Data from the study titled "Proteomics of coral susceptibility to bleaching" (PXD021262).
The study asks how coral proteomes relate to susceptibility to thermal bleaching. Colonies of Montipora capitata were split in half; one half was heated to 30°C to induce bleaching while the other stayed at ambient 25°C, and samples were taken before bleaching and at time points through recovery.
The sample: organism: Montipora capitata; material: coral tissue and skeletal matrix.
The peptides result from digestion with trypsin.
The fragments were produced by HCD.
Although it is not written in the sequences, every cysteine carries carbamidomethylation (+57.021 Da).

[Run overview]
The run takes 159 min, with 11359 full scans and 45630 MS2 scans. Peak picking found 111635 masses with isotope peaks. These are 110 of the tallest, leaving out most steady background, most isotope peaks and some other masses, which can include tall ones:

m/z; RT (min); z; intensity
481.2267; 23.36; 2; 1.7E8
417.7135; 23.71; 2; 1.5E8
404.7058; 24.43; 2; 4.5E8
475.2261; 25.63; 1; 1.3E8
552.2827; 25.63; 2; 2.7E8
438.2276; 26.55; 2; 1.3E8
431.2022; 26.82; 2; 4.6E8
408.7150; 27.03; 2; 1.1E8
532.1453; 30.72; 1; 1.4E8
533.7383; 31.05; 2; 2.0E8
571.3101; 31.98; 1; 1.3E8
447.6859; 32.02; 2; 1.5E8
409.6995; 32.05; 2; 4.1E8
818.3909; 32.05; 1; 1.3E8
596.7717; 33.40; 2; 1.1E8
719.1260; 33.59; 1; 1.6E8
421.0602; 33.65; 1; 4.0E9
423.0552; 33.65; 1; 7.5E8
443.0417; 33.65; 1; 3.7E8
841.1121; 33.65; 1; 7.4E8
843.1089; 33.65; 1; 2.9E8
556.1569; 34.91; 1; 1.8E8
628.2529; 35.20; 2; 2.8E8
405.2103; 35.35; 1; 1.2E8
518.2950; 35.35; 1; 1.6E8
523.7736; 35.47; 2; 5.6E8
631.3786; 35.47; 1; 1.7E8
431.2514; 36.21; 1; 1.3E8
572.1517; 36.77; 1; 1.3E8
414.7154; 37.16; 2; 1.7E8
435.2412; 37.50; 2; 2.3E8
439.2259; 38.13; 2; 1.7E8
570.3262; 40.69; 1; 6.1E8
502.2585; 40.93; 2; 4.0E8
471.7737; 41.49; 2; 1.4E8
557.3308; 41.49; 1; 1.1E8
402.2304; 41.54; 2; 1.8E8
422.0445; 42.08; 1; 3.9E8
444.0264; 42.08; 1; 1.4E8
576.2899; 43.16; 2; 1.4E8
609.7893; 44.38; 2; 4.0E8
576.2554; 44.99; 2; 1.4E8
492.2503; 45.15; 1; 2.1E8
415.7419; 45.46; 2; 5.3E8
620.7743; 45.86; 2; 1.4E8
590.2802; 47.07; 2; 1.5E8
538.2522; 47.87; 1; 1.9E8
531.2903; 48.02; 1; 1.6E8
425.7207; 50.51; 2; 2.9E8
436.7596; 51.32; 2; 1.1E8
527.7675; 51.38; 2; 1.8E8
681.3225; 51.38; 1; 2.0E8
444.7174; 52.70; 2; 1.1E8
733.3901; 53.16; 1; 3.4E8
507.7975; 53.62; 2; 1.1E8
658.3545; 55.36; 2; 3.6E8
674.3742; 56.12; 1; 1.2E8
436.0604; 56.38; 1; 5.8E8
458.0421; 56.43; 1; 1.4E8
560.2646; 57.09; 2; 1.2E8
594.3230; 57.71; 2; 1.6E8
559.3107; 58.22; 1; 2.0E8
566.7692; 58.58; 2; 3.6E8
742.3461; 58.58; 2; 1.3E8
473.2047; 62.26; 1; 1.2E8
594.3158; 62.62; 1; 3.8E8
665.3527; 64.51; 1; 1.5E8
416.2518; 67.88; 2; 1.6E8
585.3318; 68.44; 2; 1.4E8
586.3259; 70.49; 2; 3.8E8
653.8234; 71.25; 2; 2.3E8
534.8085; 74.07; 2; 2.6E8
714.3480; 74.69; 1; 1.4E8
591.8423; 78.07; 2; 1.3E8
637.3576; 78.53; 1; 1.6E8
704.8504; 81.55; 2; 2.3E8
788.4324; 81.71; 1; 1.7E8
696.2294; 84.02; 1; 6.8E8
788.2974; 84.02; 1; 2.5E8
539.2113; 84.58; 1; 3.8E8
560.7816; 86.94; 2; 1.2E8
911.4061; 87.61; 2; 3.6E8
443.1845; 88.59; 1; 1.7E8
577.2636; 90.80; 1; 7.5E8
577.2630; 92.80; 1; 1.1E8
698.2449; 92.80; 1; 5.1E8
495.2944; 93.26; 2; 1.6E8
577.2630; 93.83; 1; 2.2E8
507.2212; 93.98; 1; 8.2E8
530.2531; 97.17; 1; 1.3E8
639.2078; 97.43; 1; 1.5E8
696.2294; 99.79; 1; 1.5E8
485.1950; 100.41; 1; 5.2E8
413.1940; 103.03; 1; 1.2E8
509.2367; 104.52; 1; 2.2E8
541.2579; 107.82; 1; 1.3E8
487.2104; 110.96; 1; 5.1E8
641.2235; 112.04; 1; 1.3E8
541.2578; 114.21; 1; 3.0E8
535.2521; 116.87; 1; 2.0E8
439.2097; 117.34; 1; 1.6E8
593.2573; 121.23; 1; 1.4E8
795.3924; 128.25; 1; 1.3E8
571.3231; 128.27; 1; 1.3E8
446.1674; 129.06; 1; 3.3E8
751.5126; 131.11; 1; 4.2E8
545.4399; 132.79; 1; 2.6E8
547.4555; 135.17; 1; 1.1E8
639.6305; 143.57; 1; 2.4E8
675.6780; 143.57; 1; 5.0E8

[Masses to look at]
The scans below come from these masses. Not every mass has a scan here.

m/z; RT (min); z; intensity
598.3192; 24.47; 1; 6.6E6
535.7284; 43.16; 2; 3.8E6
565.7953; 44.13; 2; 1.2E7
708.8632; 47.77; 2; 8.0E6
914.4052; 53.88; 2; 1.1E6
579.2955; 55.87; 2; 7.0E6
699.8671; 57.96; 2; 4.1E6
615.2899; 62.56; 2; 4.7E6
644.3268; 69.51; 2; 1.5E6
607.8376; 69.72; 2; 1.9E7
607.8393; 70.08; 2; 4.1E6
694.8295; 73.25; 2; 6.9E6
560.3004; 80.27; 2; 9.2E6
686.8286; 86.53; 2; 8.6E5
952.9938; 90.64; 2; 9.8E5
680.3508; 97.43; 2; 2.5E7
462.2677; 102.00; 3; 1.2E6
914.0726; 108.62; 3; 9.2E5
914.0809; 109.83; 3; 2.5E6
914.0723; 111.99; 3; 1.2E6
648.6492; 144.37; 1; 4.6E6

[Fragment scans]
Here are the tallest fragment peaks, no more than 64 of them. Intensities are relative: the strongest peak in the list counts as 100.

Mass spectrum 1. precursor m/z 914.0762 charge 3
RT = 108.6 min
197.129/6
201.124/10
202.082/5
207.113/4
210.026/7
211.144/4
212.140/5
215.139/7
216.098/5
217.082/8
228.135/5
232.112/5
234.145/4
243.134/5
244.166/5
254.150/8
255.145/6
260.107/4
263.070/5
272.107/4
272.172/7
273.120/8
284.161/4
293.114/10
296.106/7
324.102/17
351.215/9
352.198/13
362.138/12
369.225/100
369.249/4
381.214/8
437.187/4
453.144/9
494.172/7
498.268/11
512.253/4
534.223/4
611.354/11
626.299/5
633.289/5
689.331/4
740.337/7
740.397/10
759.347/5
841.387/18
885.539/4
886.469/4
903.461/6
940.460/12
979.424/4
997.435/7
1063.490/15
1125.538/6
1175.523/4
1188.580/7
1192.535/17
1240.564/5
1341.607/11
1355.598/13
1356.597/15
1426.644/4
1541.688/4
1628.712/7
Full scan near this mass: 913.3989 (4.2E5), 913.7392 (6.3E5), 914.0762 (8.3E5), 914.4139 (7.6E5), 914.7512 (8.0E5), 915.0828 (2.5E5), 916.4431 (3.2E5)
Likeliest peptide: ATVM(ox)DVYNSMASITDGQVTNNMFSK
Match probability: 90%
Alternatives: none
Marked peaks: 234.145 y2 | 244.166 a3 | 254.150 b3-H2O | 362.138 int. VM(ox)D | 381.214 y3 | 512.253 y4 | 534.223 b5 | 626.299 y5 | 633.289 b6 | 740.337 y6 | 841.387 y7 | 940.460 y8 | 979.424 b9-H2O | 997.435 b9 | 1125.538 y10 | 1240.564 y11 | 1341.607 y12

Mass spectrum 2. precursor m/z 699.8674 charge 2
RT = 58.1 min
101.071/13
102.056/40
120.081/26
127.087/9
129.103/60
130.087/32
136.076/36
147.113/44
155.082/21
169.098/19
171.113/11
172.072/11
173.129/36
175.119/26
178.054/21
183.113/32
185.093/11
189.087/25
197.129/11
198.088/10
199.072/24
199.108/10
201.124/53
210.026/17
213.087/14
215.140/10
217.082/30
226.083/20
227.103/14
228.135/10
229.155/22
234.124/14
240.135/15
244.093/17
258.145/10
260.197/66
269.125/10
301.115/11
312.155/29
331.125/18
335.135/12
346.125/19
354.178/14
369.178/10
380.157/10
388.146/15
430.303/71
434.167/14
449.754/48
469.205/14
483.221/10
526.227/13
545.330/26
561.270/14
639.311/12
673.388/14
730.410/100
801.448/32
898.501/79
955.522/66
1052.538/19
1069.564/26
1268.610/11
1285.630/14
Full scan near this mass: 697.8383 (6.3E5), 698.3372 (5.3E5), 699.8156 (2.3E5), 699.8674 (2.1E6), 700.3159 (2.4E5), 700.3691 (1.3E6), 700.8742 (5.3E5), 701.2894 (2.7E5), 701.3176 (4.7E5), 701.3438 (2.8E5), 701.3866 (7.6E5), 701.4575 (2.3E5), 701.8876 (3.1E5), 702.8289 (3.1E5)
Likeliest peptide: ISENGPAGQDGILK
Match probability: 99%
Alternatives: none
Marked peaks: 101.071 Q immonium | 102.056 E immonium | 127.087 int. GP-CO | 129.103 y1-H2O | 130.087 y1-NH3 | 147.113 y1 | 155.082 int. GP | 169.098 int. PA | 171.113 int. GI | 172.072 int. NG | 173.129 a2 | 183.113 b2-H2O | 189.087 int. SE-CO | 199.072 int. SE-H2O | 201.124 b2 | 217.082 int. SE | 226.083 int. EN-H2O | 244.093 int. EN | 260.197 y2 | 269.125 int. NGP | 301.115 int. ENG | 312.155 b3-H2O | 331.125 int. SEN | 354.178 int. PAGQ | 388.146 int. SENG | 430.303 y4 | 449.754 y9²⁺ | 469.205 int. PAGQD | 483.221 b5-H2O | 526.227 int. PAGQDG | 545.330 y5 | 673.388 y6 | 730.410 y7 | 801.448 y8 | 898.501 y9 | 955.522 y10 | 1052.538 y11-NH3 | 1069.564 y11 | 1268.610 y13-NH3 | 1285.630 y13

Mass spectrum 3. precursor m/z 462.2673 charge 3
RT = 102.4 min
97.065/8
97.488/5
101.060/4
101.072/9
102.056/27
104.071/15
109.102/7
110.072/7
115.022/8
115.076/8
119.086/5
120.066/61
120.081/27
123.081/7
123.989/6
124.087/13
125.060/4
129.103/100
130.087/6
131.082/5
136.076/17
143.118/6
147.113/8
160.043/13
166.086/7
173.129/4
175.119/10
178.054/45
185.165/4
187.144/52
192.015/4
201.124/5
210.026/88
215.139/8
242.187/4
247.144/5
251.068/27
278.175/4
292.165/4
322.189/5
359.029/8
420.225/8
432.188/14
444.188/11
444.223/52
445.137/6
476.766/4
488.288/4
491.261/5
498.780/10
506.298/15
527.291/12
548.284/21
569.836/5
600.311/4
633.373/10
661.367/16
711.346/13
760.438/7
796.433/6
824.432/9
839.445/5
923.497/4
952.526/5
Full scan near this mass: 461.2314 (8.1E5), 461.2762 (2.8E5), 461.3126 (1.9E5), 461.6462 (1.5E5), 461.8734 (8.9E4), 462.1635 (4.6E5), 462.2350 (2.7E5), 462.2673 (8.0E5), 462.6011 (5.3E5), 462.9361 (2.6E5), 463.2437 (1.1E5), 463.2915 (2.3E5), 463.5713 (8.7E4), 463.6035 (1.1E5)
Likeliest peptide: TILGTHTLSEILS
Match probability: 25%
Alternatives: none
Marked peaks: 102.056 E immonium | 110.072 H immonium | 187.144 a2 | 201.124 y2-H2O | 215.139 b2 | 527.291 b10²⁺ | 548.284 y5 | 661.367 y6

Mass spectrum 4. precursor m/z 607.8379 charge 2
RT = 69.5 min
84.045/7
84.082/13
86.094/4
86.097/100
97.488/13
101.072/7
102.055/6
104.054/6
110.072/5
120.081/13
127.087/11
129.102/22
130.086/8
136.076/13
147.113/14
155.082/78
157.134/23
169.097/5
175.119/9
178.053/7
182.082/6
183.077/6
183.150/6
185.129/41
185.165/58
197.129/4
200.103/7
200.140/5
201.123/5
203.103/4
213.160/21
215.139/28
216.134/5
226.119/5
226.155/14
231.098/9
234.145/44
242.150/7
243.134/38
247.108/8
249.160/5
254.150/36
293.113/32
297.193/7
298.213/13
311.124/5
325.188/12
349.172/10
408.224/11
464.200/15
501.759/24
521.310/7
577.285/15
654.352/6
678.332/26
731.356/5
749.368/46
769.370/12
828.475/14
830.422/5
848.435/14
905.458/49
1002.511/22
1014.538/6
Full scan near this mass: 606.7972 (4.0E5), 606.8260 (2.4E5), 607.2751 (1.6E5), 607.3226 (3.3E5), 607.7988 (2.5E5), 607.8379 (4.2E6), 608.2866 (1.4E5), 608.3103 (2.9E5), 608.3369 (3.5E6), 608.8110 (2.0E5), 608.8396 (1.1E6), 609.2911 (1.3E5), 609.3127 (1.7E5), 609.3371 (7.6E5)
Likeliest peptide: VLPGVATLDDSK
Match probability: 99%
Alternatives: none
Marked peaks: 84.082 K-NH3 immonium | 86.097 L/I immonium | 127.087 int. PG-CO | 129.102 y1-H2O | 130.086 y1-NH3 | 147.113 y1 | 155.082 int. PG | 185.165 a2 | 197.129 int. TL-H2O | 213.160 b2 | 215.139 int. TL | 216.134 y2-H2O | 234.145 y2 | 254.150 int. PGV | 325.188 int. PGVA | 349.172 y3 | 464.200 y4 | 501.759 y10²⁺ | 577.285 y5 | 678.332 y6 | 731.356 y7-H2O | 749.368 y7 | 830.422 y8-H2O | 848.435 y8 | 905.458 y9 | 1002.511 y10

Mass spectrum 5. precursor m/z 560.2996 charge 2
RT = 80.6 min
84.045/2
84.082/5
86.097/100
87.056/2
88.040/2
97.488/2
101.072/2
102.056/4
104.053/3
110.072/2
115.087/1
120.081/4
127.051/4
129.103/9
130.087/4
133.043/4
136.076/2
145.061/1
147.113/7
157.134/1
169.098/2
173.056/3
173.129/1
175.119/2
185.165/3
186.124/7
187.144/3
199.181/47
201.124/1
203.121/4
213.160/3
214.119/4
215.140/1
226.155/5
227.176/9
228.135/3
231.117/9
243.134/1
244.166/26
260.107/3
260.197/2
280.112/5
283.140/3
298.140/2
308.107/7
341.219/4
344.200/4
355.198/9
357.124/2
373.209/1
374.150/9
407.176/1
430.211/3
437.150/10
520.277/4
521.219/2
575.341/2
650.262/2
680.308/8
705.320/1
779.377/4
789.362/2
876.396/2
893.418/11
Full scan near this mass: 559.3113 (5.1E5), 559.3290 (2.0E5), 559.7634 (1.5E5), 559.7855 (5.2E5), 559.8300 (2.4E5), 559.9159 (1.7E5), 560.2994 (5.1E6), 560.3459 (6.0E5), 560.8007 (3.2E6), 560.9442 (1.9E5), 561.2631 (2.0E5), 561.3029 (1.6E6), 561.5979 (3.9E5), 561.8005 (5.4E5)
Likeliest peptide: LINVCFEPK
Match probability: 99%
Alternatives: none
Marked peaks: 84.045 E-H2O immonium | 84.082 K-NH3 immonium | 86.097 L/I immonium | 87.056 N immonium | 102.056 E immonium | 120.081 F immonium | 129.103 y1-H2O | 130.087 y1-NH3 | 133.043 C(cam) immonium | 147.113 y1 | 186.124 int. NV-CO | 199.181 a2 | 214.119 int. NV | 226.155 y2-H2O | 227.176 b2 | 228.135 int. IN | 244.166 y2 | 260.107 int. VC | 280.112 int. CF-CO | 308.107 int. CF | 341.219 b3 | 355.198 y3-H2O | 373.209 y3 | 374.150 int. NVC | 407.176 int. VCF | 437.150 int. CFE | 520.277 y4 | 521.219 int. NVCF | 680.308 y5 | 779.377 y6 | 876.396 y7-NH3 | 893.418 y7

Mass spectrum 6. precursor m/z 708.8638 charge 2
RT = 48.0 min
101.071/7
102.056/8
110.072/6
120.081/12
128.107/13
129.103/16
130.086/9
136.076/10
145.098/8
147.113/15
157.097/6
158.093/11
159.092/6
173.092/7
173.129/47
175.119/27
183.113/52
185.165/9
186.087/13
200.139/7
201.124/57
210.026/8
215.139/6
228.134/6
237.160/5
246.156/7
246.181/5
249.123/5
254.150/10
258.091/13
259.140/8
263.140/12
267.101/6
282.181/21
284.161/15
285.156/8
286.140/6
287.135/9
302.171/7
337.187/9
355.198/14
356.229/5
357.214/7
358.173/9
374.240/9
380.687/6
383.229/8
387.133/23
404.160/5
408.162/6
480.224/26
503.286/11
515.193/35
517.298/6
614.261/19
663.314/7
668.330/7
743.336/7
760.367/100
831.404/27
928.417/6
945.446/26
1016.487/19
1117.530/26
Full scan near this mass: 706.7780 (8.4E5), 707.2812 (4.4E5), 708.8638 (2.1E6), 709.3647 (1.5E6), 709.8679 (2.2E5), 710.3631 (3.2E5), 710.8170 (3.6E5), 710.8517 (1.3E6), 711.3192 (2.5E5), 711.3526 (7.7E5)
Likeliest peptide: VTVTANAPCEQVK
Match probability: 99%
Alternatives: none
Marked peaks: 101.071 Q immonium | 102.056 E immonium | 129.103 y1-H2O | 130.086 y1-NH3 | 145.098 int. TA-CO | 147.113 y1 | 158.093 int. AN-CO | 173.092 int. TA | 173.129 a2 | 183.113 b2-H2O | 186.087 int. AN | 200.139 int. QV-CO | 201.124 b2 | 228.134 int. QV | 246.181 y2 | 258.091 int. PC | 282.181 b3-H2O | 284.161 int. TVT-H2O | 287.135 int. TAN | 302.171 int. TVT | 356.229 y3-H2O | 357.214 y3-NH3 | 358.173 int. TANA | 374.240 y3 | 380.687 y6²⁺ | 383.229 b4-H2O | 387.133 int. PCE | 503.286 y4 | 515.193 int. PCEQ | 614.261 int. PCEQV | 663.314 y5 | 743.336 y6-NH3 | 760.367 y6 | 831.404 y7 | 928.417 y8-NH3 | 945.446 y8 | 1016.487 y9 | 1117.530 y10

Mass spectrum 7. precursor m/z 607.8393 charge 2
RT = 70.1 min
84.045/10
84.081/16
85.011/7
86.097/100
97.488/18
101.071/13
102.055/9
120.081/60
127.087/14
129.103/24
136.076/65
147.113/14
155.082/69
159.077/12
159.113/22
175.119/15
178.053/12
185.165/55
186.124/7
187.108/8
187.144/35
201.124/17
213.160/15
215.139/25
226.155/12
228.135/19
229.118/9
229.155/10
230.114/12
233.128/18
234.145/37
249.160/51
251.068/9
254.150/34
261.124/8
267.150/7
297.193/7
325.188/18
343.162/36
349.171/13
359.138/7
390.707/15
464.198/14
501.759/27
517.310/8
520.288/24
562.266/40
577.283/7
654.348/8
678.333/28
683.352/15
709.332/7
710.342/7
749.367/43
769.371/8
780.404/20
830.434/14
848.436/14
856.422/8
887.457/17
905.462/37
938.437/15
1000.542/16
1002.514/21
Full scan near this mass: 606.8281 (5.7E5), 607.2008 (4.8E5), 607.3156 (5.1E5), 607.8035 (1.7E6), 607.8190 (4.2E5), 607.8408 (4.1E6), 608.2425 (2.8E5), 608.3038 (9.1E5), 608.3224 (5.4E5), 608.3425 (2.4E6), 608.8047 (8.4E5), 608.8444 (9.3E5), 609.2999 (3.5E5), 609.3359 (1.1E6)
The same precursor as scan 4. Shared peaks include scan 4's y4, y5, y6, y7, y8, y9, y10 and y10²⁺.
Likeliest peptide: VLPGVATLDDSK
Match probability: 99%
Alternatives: none
Marked peaks: 84.081 K-NH3 immonium | 86.097 L/I immonium | 129.103 y1-H2O | 147.113 y1 | 185.165 a2 | 213.160 b2 | 228.135 int. GVA | 234.145 y2 | 254.150 int. PGV | 325.188 int. PGVA | 349.171 y3 | 464.198 y4 | 501.759 y10²⁺ | 577.283 y5 | 678.333 y6 | 749.367 y7 | 830.434 y8-H2O | 848.436 y8 | 905.462 y9 | 1002.514 y10

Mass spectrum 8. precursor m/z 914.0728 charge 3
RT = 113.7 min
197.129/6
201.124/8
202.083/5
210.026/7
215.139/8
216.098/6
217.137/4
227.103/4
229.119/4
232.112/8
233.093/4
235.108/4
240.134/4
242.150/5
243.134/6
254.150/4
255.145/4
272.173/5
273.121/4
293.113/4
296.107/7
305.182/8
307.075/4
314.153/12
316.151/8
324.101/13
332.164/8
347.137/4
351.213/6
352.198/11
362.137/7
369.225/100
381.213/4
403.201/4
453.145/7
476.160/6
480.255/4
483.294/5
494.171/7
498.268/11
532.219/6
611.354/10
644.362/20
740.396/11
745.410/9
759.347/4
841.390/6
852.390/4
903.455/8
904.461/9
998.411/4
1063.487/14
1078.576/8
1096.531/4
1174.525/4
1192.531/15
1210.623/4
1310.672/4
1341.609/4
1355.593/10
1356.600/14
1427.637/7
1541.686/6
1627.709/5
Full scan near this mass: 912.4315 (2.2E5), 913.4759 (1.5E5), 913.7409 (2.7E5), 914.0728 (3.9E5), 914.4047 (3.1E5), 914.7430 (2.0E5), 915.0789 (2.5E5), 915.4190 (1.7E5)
Same precursor as scan 1, but 5 min later. A modification may sit on another residue here, which would move the fragments between the two sites. Shared peaks include scan 1's y3, y7 and y12.
Likeliest peptide: ATVMDVYNSM(ox)ASITDGQVTNNMFSK
Match probability: 50%
Alternatives: none
Marked peaks: 254.150 b3-H2O | 381.213 y3 | 403.201 b4 | 841.390 y7 | 1341.609 y12

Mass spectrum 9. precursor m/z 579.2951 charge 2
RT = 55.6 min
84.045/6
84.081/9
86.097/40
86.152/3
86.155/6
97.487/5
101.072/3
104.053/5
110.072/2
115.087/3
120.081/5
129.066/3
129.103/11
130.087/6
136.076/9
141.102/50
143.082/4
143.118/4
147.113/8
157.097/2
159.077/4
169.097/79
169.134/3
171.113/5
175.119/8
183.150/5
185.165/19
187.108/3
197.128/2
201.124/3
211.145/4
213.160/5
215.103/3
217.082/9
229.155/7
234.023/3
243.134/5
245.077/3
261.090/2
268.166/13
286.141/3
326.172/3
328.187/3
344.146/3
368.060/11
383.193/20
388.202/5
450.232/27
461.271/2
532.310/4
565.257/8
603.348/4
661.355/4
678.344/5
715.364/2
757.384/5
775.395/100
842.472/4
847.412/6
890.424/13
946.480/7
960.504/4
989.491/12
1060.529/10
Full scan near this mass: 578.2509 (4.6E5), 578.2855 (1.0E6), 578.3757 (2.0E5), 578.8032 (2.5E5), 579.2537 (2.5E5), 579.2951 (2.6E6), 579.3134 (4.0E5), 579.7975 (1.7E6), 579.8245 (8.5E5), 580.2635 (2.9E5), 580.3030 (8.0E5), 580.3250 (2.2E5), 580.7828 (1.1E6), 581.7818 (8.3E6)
Likeliest peptide: PAVDPLDSTSR
Match probability: 99%
Alternatives: none
Marked peaks: 86.097 L/I immonium | 141.102 a2 | 143.118 int. AV-CO | 169.097 b2 | 171.113 int. AV | 175.119 y1 | 183.150 int. PL-CO | 187.108 int. VD-CO | 211.145 int. PL | 215.103 int. VD | 268.166 b3 | 286.141 int. AVD | 326.172 int. DPL | 383.193 b4 | 388.202 y7²⁺ | 450.232 y4 | 565.257 y5 | 678.344 y6 | 757.384 y7-H2O | 775.395 y7 | 890.424 y8 | 989.491 y9 | 1060.529 y10

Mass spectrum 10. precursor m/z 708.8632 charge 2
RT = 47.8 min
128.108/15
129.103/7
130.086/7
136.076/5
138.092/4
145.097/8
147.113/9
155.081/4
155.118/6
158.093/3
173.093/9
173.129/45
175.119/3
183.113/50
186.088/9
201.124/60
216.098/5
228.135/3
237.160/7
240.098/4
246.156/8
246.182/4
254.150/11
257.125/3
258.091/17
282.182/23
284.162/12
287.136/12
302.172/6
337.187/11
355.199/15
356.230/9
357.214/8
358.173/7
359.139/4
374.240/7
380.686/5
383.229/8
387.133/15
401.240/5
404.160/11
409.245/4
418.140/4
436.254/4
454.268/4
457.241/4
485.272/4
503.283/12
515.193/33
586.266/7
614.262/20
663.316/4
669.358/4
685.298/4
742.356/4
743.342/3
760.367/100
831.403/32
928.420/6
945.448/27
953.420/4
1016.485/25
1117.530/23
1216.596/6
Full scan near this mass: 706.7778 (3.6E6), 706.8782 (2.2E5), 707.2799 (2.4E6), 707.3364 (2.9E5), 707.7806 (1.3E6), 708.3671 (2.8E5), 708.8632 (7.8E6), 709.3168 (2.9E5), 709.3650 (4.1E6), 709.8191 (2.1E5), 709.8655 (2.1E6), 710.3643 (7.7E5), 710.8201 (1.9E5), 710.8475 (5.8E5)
Same precursor as scan 6 and at about the same time. The peaks in common include that scan's y4, y5, y6, y6²⁺, y7, y8, y9 and y10.
Likeliest peptide: VTVTANAPCEQVK
Match probability: 99%
Alternatives: none
Marked peaks: 129.103 y1-H2O | 130.086 y1-NH3 | 145.097 int. TA-CO | 147.113 y1 | 155.081 int. TA-H2O | 158.093 int. AN-CO | 173.093 int. TA | 173.129 a2 | 183.113 b2-H2O | 186.088 int. AN | 201.124 b2 | 228.135 int. QV | 246.182 y2 | 257.125 int. ANA | 258.091 int. PC | 282.182 b3-H2O | 284.162 int. TVT-H2O | 287.136 int. TAN | 302.172 int. TVT | 356.230 y3-H2O | 357.214 y3-NH3 | 358.173 int. TANA | 374.240 y3 | 380.686 y6²⁺ | 383.229 b4-H2O | 387.133 int. PCE | 401.240 b4 | 418.140 int. CEQ | 454.268 b5-H2O | 485.272 y4-H2O | 503.283 y4 | 515.193 int. PCEQ | 614.262 int. PCEQV | 663.316 y5 | 742.356 y6-H2O | 743.342 y6-NH3 | 760.367 y6 | 831.403 y7 | 928.420 y8-NH3 | 945.448 y8 | 1016.485 y9 | 1117.530 y10 | 1216.596 y11

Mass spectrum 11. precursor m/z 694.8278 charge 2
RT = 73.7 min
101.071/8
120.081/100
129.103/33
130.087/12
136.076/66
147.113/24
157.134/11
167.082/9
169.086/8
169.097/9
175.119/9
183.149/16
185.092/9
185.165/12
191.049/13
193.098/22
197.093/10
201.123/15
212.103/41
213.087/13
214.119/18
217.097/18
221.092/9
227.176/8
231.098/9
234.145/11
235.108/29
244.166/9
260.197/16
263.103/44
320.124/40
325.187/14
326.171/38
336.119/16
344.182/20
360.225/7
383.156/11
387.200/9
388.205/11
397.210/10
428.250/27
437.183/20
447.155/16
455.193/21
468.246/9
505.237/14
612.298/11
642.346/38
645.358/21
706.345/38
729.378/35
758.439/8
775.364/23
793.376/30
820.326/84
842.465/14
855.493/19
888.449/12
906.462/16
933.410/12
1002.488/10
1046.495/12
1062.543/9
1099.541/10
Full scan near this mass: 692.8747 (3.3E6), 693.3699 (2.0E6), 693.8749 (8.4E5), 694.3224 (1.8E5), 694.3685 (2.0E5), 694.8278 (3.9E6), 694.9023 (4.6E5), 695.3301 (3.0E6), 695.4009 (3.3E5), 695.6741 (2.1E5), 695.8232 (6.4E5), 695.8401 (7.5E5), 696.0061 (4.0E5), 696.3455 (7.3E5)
Likeliest peptide: FDGYLSPSM(ox)DLK
Match probability: 99%
Alternatives: none
Marked peaks: 120.081 F immonium | 129.103 y1-H2O | 130.087 y1-NH3 | 136.076 Y immonium | 147.113 y1 | 235.108 a2 | 260.197 y2 | 263.103 b2 | 320.124 b3 | 336.119 int. DGY | 447.155 int. PSM(ox)D | 505.237 y4-NH3 | 642.346 y6-CH4SO | 706.345 y6 | 729.378 y7-CH4SO | 775.364 y7-H2O | 793.376 y7 | 842.465 y8-CH4SO | 888.449 y8-H2O | 906.462 y8 | 1062.543 y10-CH4SO

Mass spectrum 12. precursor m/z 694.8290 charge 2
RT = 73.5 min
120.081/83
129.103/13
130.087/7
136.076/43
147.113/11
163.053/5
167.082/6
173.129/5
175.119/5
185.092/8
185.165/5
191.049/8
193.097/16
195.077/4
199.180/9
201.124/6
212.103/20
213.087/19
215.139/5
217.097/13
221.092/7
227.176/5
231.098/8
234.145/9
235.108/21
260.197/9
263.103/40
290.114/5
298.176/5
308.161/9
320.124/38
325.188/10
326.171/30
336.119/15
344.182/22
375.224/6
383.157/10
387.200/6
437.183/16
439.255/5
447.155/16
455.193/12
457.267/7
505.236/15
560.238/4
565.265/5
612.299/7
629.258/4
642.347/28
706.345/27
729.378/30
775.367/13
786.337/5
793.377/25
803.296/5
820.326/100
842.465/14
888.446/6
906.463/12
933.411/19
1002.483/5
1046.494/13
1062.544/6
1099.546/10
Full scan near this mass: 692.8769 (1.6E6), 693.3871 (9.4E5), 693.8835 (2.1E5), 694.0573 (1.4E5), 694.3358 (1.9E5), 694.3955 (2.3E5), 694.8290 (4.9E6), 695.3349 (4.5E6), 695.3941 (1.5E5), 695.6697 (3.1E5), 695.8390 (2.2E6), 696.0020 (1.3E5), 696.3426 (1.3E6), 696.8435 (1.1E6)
Same precursor as scan 11 and at about the same time. The peaks in common include that scan's b2, b3, y1, y2, y6, y7 and y8.
Likeliest peptide: FDGYLSPSM(ox)DLK
Match probability: 99%
Alternatives: none
Marked peaks: 120.081 F immonium | 129.103 y1-H2O | 130.087 y1-NH3 | 136.076 Y immonium | 147.113 y1 | 235.108 a2 | 260.197 y2 | 263.103 b2 | 298.176 int. LSP | 320.124 b3 | 336.119 int. DGY | 375.224 y3 | 447.155 int. PSM(ox)D | 505.236 y4-NH3 | 560.238 int. PSM(ox)DL | 642.347 y6-CH4SO | 706.345 y6 | 729.378 y7-CH4SO | 775.367 y7-H2O | 793.377 y7 | 842.465 y8-CH4SO | 888.446 y8-H2O | 906.463 y8 | 1062.544 y10-CH4SO

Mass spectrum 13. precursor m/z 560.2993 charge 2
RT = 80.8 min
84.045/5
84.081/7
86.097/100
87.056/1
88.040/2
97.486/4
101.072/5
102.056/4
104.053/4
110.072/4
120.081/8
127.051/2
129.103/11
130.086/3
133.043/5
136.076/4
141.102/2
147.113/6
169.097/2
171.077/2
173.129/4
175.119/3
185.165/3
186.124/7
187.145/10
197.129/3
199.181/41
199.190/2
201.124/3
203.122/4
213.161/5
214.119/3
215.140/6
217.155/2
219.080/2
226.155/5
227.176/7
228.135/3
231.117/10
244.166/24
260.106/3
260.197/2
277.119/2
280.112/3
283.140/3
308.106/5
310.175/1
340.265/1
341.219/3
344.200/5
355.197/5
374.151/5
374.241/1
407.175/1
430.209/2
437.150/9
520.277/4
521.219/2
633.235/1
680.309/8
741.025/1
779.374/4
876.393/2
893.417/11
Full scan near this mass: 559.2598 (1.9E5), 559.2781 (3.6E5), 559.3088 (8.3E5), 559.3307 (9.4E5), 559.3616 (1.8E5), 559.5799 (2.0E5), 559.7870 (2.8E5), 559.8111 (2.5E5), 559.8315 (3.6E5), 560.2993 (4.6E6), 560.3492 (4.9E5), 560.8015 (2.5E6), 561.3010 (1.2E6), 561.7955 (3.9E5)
The same precursor as scan 5 and at about the same time. Shared peaks include that scan's b2, b3, y1, y2, y4, y5, y6 and y7.
Likeliest peptide: LINVCFEPK
Match probability: 99%
Alternatives: none
Marked peaks: 84.045 E-H2O immonium | 84.081 K-NH3 immonium | 86.097 L/I immonium | 87.056 N immonium | 102.056 E immonium | 120.081 F immonium | 129.103 y1-H2O | 130.086 y1-NH3 | 133.043 C(cam) immonium | 147.113 y1 | 186.124 int. NV-CO | 199.181 a2 | 214.119 int. NV | 226.155 y2-H2O | 227.176 b2 | 228.135 int. IN | 244.166 y2 | 260.106 int. VC | 277.119 int. FE | 280.112 int. CF-CO | 308.106 int. CF | 341.219 b3 | 355.197 y3-H2O | 374.151 int. NVC | 407.175 int. VCF | 437.150 int. CFE | 520.277 y4 | 521.219 int. NVCF | 680.309 y5 | 779.374 y6 | 876.393 y7-NH3 | 893.417 y7

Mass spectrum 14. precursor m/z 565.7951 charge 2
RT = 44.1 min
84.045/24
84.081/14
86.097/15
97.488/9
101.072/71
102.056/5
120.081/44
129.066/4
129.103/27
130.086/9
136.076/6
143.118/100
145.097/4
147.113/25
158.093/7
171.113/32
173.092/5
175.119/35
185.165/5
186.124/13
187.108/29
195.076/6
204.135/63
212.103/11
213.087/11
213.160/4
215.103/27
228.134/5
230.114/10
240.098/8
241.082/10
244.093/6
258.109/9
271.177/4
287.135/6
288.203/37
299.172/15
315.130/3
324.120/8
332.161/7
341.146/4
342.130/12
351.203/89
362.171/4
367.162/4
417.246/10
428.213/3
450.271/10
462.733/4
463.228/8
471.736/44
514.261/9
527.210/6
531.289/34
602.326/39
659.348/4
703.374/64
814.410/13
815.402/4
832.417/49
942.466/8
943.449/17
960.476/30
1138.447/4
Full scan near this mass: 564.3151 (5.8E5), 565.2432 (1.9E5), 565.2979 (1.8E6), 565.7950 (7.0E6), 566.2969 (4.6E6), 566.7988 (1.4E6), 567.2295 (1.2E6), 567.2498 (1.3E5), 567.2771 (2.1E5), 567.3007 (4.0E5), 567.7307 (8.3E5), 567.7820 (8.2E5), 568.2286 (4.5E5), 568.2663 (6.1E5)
Likeliest peptide: AVQETANELR
Match probability: 99%
Alternatives: none
Marked peaks: 84.045 E-H2O immonium | 86.097 L/I immonium | 101.072 Q immonium | 102.056 E immonium | 143.118 a2 | 145.097 int. TA-CO | 158.093 y1-NH3 | 171.113 b2 | 173.092 int. TA | 175.119 y1 | 228.134 int. VQ | 230.114 int. QE-CO | 240.098 int. QE-H2O | 244.093 int. NE | 258.109 int. QE | 271.177 a3 | 287.135 int. TAN | 288.203 y2 | 299.172 b3 | 315.130 int. ANE | 417.246 y3 | 428.213 b4 | 471.736 y8-H2O²⁺ | 514.261 y4-NH3 | 531.289 y4 | 602.326 y5 | 703.374 y6 | 814.410 y7-H2O | 832.417 y7 | 942.466 y8-H2O | 943.449 y8-NH3 | 960.476 y8

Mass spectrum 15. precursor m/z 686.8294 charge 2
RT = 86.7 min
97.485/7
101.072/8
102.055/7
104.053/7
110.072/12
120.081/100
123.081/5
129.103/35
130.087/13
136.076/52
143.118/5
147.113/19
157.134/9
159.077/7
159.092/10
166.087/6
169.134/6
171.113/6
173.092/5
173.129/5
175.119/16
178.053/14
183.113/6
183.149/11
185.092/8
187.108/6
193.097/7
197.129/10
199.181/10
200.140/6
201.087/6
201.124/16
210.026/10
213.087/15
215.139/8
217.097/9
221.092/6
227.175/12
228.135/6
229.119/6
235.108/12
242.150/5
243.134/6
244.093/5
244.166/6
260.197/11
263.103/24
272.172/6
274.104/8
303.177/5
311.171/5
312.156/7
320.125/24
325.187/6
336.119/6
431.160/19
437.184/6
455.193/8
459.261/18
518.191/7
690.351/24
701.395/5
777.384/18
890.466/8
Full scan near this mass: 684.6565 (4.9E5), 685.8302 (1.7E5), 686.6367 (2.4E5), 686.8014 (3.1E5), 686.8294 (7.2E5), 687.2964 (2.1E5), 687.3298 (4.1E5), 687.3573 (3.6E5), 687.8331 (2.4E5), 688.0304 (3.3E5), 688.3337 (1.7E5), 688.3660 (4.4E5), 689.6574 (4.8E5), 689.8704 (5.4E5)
Relative to scan 11, the neutral mass is about 16.00 Da lighter. Shared peaks include that scan's b2, b3, y1 and y2. Shifted by that mass: scan 11's y6 to 690.351, y7 to 777.384, y8 to 890.466.
Likeliest peptide: FDGYLSPSMDLK
Match probability: 99%
Alternatives: none
Marked peaks: 104.053 M immonium | 120.081 F immonium | 129.103 y1-H2O | 130.087 y1-NH3 | 136.076 Y immonium | 147.113 y1 | 173.129 int. LS-CO | 183.113 int. LS-H2O | 185.092 int. SP | 193.097 int. GY-CO | 201.124 int. LS | 221.092 int. GY | 229.119 int. DL | 235.108 a2 | 260.197 y2 | 263.103 b2 | 320.125 b3 | 336.119 int. DGY | 431.160 int. PSMD | 690.351 y6 | 777.384 y7 | 890.466 y8

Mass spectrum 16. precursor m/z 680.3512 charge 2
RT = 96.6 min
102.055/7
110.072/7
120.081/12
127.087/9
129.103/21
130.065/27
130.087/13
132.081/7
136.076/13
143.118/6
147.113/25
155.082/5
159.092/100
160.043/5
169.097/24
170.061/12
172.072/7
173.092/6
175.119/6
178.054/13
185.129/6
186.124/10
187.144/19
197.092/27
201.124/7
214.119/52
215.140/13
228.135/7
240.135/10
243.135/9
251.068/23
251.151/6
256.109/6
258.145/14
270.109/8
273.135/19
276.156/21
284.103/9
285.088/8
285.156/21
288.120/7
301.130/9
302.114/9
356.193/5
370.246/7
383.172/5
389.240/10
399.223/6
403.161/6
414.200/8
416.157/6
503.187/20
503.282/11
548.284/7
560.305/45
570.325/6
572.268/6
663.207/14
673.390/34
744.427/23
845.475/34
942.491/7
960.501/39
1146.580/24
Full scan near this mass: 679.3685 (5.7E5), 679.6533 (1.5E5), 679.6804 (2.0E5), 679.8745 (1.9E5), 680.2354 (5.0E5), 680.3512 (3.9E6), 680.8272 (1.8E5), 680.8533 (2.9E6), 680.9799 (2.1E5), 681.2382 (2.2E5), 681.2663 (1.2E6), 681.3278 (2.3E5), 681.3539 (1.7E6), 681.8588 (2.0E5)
Likeliest peptide: VNWDTALGNIEK
Match probability: 99%
Alternatives: none
Marked peaks: 102.055 E immonium | 129.103 y1-H2O | 130.087 y1-NH3 | 147.113 y1 | 155.082 int. TA-H2O | 159.092 W immonium | 172.072 int. GN | 173.092 int. TA | 185.129 int. AL | 186.124 a2 | 197.092 b2-NH3 | 214.119 b2 | 215.140 int. IE-CO | 228.135 int. NI | 243.135 int. IE | 258.145 y2-H2O | 270.109 int. DTA-H2O | 273.135 int. NW-CO | 276.156 y2 | 285.156 int. LGN | 288.120 int. DTA | 301.130 int. NW | 302.114 int. WD | 356.193 int. ALGN | 383.172 b3-NH3 | 389.240 y3 | 403.161 int. WDT | 414.200 int. GNIE | 416.157 int. NWD | 503.282 y4 | 560.305 y5 | 673.390 y6 | 744.427 y7 | 845.475 y8 | 942.491 y9-H2O | 960.501 y9 | 1146.580 y10

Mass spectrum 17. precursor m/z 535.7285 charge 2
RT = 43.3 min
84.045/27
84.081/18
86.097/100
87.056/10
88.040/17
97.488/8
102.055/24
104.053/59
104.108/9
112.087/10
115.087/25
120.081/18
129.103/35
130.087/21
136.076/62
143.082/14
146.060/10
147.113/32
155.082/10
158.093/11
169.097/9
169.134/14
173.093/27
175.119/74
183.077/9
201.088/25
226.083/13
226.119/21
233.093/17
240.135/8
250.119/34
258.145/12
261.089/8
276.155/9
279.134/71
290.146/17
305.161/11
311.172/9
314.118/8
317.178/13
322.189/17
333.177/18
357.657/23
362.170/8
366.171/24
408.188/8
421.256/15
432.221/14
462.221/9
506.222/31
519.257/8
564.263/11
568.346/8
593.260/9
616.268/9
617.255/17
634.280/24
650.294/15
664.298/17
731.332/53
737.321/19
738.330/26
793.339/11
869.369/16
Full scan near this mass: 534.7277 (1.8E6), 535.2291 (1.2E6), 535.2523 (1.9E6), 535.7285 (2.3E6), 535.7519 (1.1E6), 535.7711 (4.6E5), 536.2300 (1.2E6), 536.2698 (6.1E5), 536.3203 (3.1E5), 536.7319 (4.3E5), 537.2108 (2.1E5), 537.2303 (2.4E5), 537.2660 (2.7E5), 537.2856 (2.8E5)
Likeliest peptide: NYEAMEGEK
Match probability: 99%
Alternatives: none
Marked peaks: 84.045 E-H2O immonium | 84.081 K-NH3 immonium | 87.056 a1 | 102.055 E immonium | 104.053 M immonium | 129.103 y1-H2O | 130.087 y1-NH3 | 136.076 Y immonium | 147.113 y1 | 250.119 a2 | 258.145 y2-H2O | 261.089 b2-NH3 | 276.155 y2 | 333.177 y3 | 462.221 y4 | 593.260 y5 | 664.298 y6 | 793.339 y7

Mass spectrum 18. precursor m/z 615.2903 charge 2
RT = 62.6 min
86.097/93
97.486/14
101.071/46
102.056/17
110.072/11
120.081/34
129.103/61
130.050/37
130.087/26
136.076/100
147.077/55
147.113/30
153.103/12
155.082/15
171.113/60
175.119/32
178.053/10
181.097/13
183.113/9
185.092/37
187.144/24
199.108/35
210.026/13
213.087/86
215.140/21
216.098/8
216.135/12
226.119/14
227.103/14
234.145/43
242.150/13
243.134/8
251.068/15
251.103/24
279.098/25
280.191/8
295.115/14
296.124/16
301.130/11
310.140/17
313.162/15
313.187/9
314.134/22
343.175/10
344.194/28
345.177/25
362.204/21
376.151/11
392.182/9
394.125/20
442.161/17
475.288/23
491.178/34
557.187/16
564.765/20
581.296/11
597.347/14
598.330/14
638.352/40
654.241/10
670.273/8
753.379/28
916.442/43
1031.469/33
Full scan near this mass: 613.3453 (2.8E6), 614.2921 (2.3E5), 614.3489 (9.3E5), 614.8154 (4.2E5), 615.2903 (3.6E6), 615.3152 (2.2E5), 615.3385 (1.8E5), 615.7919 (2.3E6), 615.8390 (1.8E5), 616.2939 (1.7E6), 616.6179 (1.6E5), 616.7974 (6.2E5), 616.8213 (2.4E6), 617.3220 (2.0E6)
Likeliest peptide: TPDYDYLQSK
Match probability: 99%
Alternatives: none
Marked peaks: 86.097 L/I immonium | 101.071 Q immonium | 129.103 y1-H2O | 130.087 y1-NH3 | 136.076 Y immonium | 147.113 y1 | 171.113 a2 | 181.097 b2-H2O | 185.092 int. PD-CO | 199.108 b2 | 213.087 int. PD | 216.098 int. QS | 216.135 y2-H2O | 234.145 y2 | 242.150 int. LQ | 251.103 int. DY-CO | 279.098 int. DY | 296.124 b3-H2O | 314.134 b3 | 344.194 y3-H2O | 345.177 y3-NH3 | 362.204 y3 | 376.151 int. PDY | 392.182 int. DYL | 394.125 int. DYD | 442.161 int. YDY | 475.288 y4 | 491.178 int. PDYD | 557.187 int. DYDY | 564.765 y9²⁺ | 638.352 y5 | 654.241 int. PDYDY | 753.379 y6 | 916.442 y7 | 1031.469 y8

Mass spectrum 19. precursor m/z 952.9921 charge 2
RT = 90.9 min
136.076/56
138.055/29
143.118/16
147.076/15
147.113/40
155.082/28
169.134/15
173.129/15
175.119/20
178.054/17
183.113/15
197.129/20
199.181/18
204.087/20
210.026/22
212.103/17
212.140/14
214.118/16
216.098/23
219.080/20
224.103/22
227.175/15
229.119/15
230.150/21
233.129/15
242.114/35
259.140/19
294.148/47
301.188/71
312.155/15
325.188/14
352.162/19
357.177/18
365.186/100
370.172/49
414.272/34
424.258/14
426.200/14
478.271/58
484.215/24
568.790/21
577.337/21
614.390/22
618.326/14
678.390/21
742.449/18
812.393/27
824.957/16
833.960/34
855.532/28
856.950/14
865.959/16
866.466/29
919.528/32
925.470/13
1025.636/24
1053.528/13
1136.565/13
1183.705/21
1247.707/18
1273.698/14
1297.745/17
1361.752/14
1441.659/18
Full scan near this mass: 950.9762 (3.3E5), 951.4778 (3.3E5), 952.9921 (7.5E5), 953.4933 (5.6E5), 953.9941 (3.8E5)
Likeliest peptide: SSPGSQNGTGLLQTVIAM(ox)K
Match probability: 99%
Alternatives: none
Marked peaks: 147.076 a2 | 147.113 y1 | 216.098 int. GTG | 224.103 int. SPG-H2O | 230.150 y2-CH4SO | 242.114 int. SPG | 294.148 y2 | 301.188 y3-CH4SO | 365.186 y3 | 370.172 int. PGSQ | 414.272 y4-CH4SO | 478.271 y4 | 484.215 int. PGSQN | 577.337 y5 | 614.390 y6-CH4SO | 678.390 y6 | 742.449 y7-CH4SO | 833.960 y17-CH4SO²⁺ | 855.532 y8-CH4SO | 856.950 y17-H2O²⁺ | 865.959 y17²⁺ | 866.466 y17²⁺ iso1 | 919.528 y8 | 1025.636 y10-CH4SO | 1183.705 y12-CH4SO | 1247.707 y12 | 1297.745 y13-CH4SO | 1361.752 y13

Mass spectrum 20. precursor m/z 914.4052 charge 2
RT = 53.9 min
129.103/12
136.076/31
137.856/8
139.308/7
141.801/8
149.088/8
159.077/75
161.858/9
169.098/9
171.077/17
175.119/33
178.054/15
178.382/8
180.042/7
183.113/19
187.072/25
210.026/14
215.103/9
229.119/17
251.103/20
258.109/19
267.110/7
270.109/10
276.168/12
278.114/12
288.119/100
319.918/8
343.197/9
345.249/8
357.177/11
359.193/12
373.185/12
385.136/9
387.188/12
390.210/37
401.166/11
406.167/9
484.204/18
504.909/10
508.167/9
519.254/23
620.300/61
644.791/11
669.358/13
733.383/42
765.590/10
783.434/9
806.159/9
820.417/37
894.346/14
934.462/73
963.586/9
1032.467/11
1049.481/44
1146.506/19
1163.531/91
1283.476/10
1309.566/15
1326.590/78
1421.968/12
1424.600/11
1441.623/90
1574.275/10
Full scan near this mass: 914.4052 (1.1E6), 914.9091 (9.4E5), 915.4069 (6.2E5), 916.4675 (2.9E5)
Likeliest peptide: TGEVDYNDNSITENTR
Match probability: 99%
Alternatives: none
Marked peaks: 136.076 Y immonium | 159.077 b2 | 175.119 y1 | 187.072 int. GE | 215.103 int. VD | 229.119 int. EV | 270.109 b3-H2O | 276.168 y2 | 278.114 int. YN | 288.119 b3 | 359.193 a4 | 373.185 y3-NH3 | 387.188 b4 | 390.210 y3 | 401.166 int. GEVD | 484.204 b5-H2O | 508.167 int. DYND | 519.254 y4 | 620.300 y5 | 733.383 y6 | 820.417 y7 | 894.346 b8 | 934.462 y8 | 1032.467 y9-NH3 | 1049.481 y9 | 1146.506 y10-NH3 | 1163.531 y10 | 1309.566 b12 | 1326.590 y11 | 1424.600 y12-NH3 | 1441.623 y12

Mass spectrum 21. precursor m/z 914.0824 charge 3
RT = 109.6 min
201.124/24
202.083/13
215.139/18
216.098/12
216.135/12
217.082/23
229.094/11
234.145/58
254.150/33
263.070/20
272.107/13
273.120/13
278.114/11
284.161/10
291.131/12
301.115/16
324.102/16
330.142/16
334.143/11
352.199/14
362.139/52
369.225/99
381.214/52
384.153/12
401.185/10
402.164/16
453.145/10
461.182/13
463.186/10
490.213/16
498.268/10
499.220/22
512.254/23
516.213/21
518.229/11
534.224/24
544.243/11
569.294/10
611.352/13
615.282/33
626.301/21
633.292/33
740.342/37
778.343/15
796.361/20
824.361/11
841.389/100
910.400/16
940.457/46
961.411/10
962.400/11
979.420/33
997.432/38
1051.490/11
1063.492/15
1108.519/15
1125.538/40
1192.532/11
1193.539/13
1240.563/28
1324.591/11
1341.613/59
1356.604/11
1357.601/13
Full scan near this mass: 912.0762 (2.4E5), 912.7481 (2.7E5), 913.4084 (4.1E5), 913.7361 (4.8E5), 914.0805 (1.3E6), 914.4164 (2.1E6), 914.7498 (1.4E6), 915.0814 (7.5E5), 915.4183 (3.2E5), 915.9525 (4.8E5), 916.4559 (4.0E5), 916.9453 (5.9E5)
Same precursor as scan 1. The peaks in common include that scan's y4, y5, y6, y7, y8, y10, y11 and y12.
Likeliest peptide: ATVM(ox)DVYNSMASITDGQVTNNMFSK
Match probability: 99%
Alternatives: none
Marked peaks: 201.124 int. TV | 202.083 int. NS | 215.139 int. IT | 216.098 int. TN | 216.135 y2-H2O | 217.082 int. TD | 229.094 int. NN | 234.145 y2 | 254.150 b3-H2O | 263.070 int. M(ox)D | 278.114 int. YN | 301.115 int. DGQ | 330.142 int. TNN | 362.139 int. VM(ox)D | 381.214 y3 | 401.185 b4-H2O | 402.164 int. TDGQ | 461.182 int. TNNM | 463.186 int. TVM(ox)D | 512.254 y4 | 516.213 b5-H2O | 534.224 b5 | 569.294 b6-CH4SO | 615.282 b6-H2O | 626.301 y5 | 633.292 b6 | 740.342 y6 | 778.343 b7-H2O | 796.361 b7 | 824.361 y7-NH3 | 841.389 y7 | 910.400 b8 | 940.457 y8 | 979.420 b9-H2O | 997.432 b9 | 1051.490 y9-NH3 | 1108.519 y10-NH3 | 1125.538 y10 | 1240.563 y11 | 1324.591 y12-NH3 | 1341.613 y12

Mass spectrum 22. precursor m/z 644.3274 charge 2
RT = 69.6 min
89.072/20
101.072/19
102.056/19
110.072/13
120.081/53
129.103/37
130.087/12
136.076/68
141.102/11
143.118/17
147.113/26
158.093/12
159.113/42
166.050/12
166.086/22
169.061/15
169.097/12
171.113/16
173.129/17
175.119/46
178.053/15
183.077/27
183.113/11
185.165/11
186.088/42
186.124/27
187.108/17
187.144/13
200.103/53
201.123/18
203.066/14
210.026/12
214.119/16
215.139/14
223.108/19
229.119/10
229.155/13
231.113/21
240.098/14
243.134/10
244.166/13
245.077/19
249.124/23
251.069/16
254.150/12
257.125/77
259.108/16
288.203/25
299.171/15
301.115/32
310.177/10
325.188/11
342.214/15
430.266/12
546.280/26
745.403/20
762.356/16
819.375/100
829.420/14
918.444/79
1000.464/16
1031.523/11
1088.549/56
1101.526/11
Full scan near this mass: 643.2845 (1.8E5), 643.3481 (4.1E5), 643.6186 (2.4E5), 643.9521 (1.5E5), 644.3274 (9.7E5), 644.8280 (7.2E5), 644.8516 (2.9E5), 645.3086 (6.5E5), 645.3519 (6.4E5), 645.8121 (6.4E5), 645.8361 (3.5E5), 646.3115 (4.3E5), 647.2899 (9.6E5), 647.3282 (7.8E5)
Likeliest peptide: AQGLVGSEGAWGR
Match probability: 99%
Alternatives: none
Marked peaks: 101.072 Q immonium | 102.056 E immonium | 158.093 y1-NH3 | 175.119 y1 | 183.077 b2-NH3 | 200.103 b2 | 240.098 b3-NH3 | 257.125 b3 | 299.171 int. QGL | 546.280 y5 | 762.356 y7 | 819.375 y8 | 918.444 y9 | 1031.523 y10 | 1088.549 y11

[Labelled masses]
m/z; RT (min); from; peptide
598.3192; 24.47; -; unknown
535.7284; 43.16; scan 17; NYEAMEGEK
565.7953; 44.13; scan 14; AVQETANELR
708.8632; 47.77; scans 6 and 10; VTVTANAPCEQVK
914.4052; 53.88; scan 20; TGEVDYNDNSITENTR
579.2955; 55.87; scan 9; PAVDPLDSTSR
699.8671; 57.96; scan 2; ISENGPAGQDGILK
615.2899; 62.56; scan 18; TPDYDYLQSK
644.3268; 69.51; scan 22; AQGLVGSEGAWGR
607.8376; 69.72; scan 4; VLPGVATLDDSK
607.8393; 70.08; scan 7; VLPGVATLDDSK
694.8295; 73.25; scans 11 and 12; FDGYLSPSM(ox)DLK
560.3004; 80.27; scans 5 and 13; LINVCFEPK
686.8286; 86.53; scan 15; FDGYLSPSMDLK
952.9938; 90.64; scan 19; SSPGSQNGTGLLQTVIAM(ox)K
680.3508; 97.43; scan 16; VNWDTALGNIEK
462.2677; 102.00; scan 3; TILGTHTLSEILS (only a guess)
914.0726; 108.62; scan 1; ATVM(ox)DVYNSMASITDGQVTNNMFSK
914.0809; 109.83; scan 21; ATVM(ox)DVYNSMASITDGQVTNNMFSK
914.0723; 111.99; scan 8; ATVMDVYNSM(ox)ASITDGQVTNNMFSK (uncertain)
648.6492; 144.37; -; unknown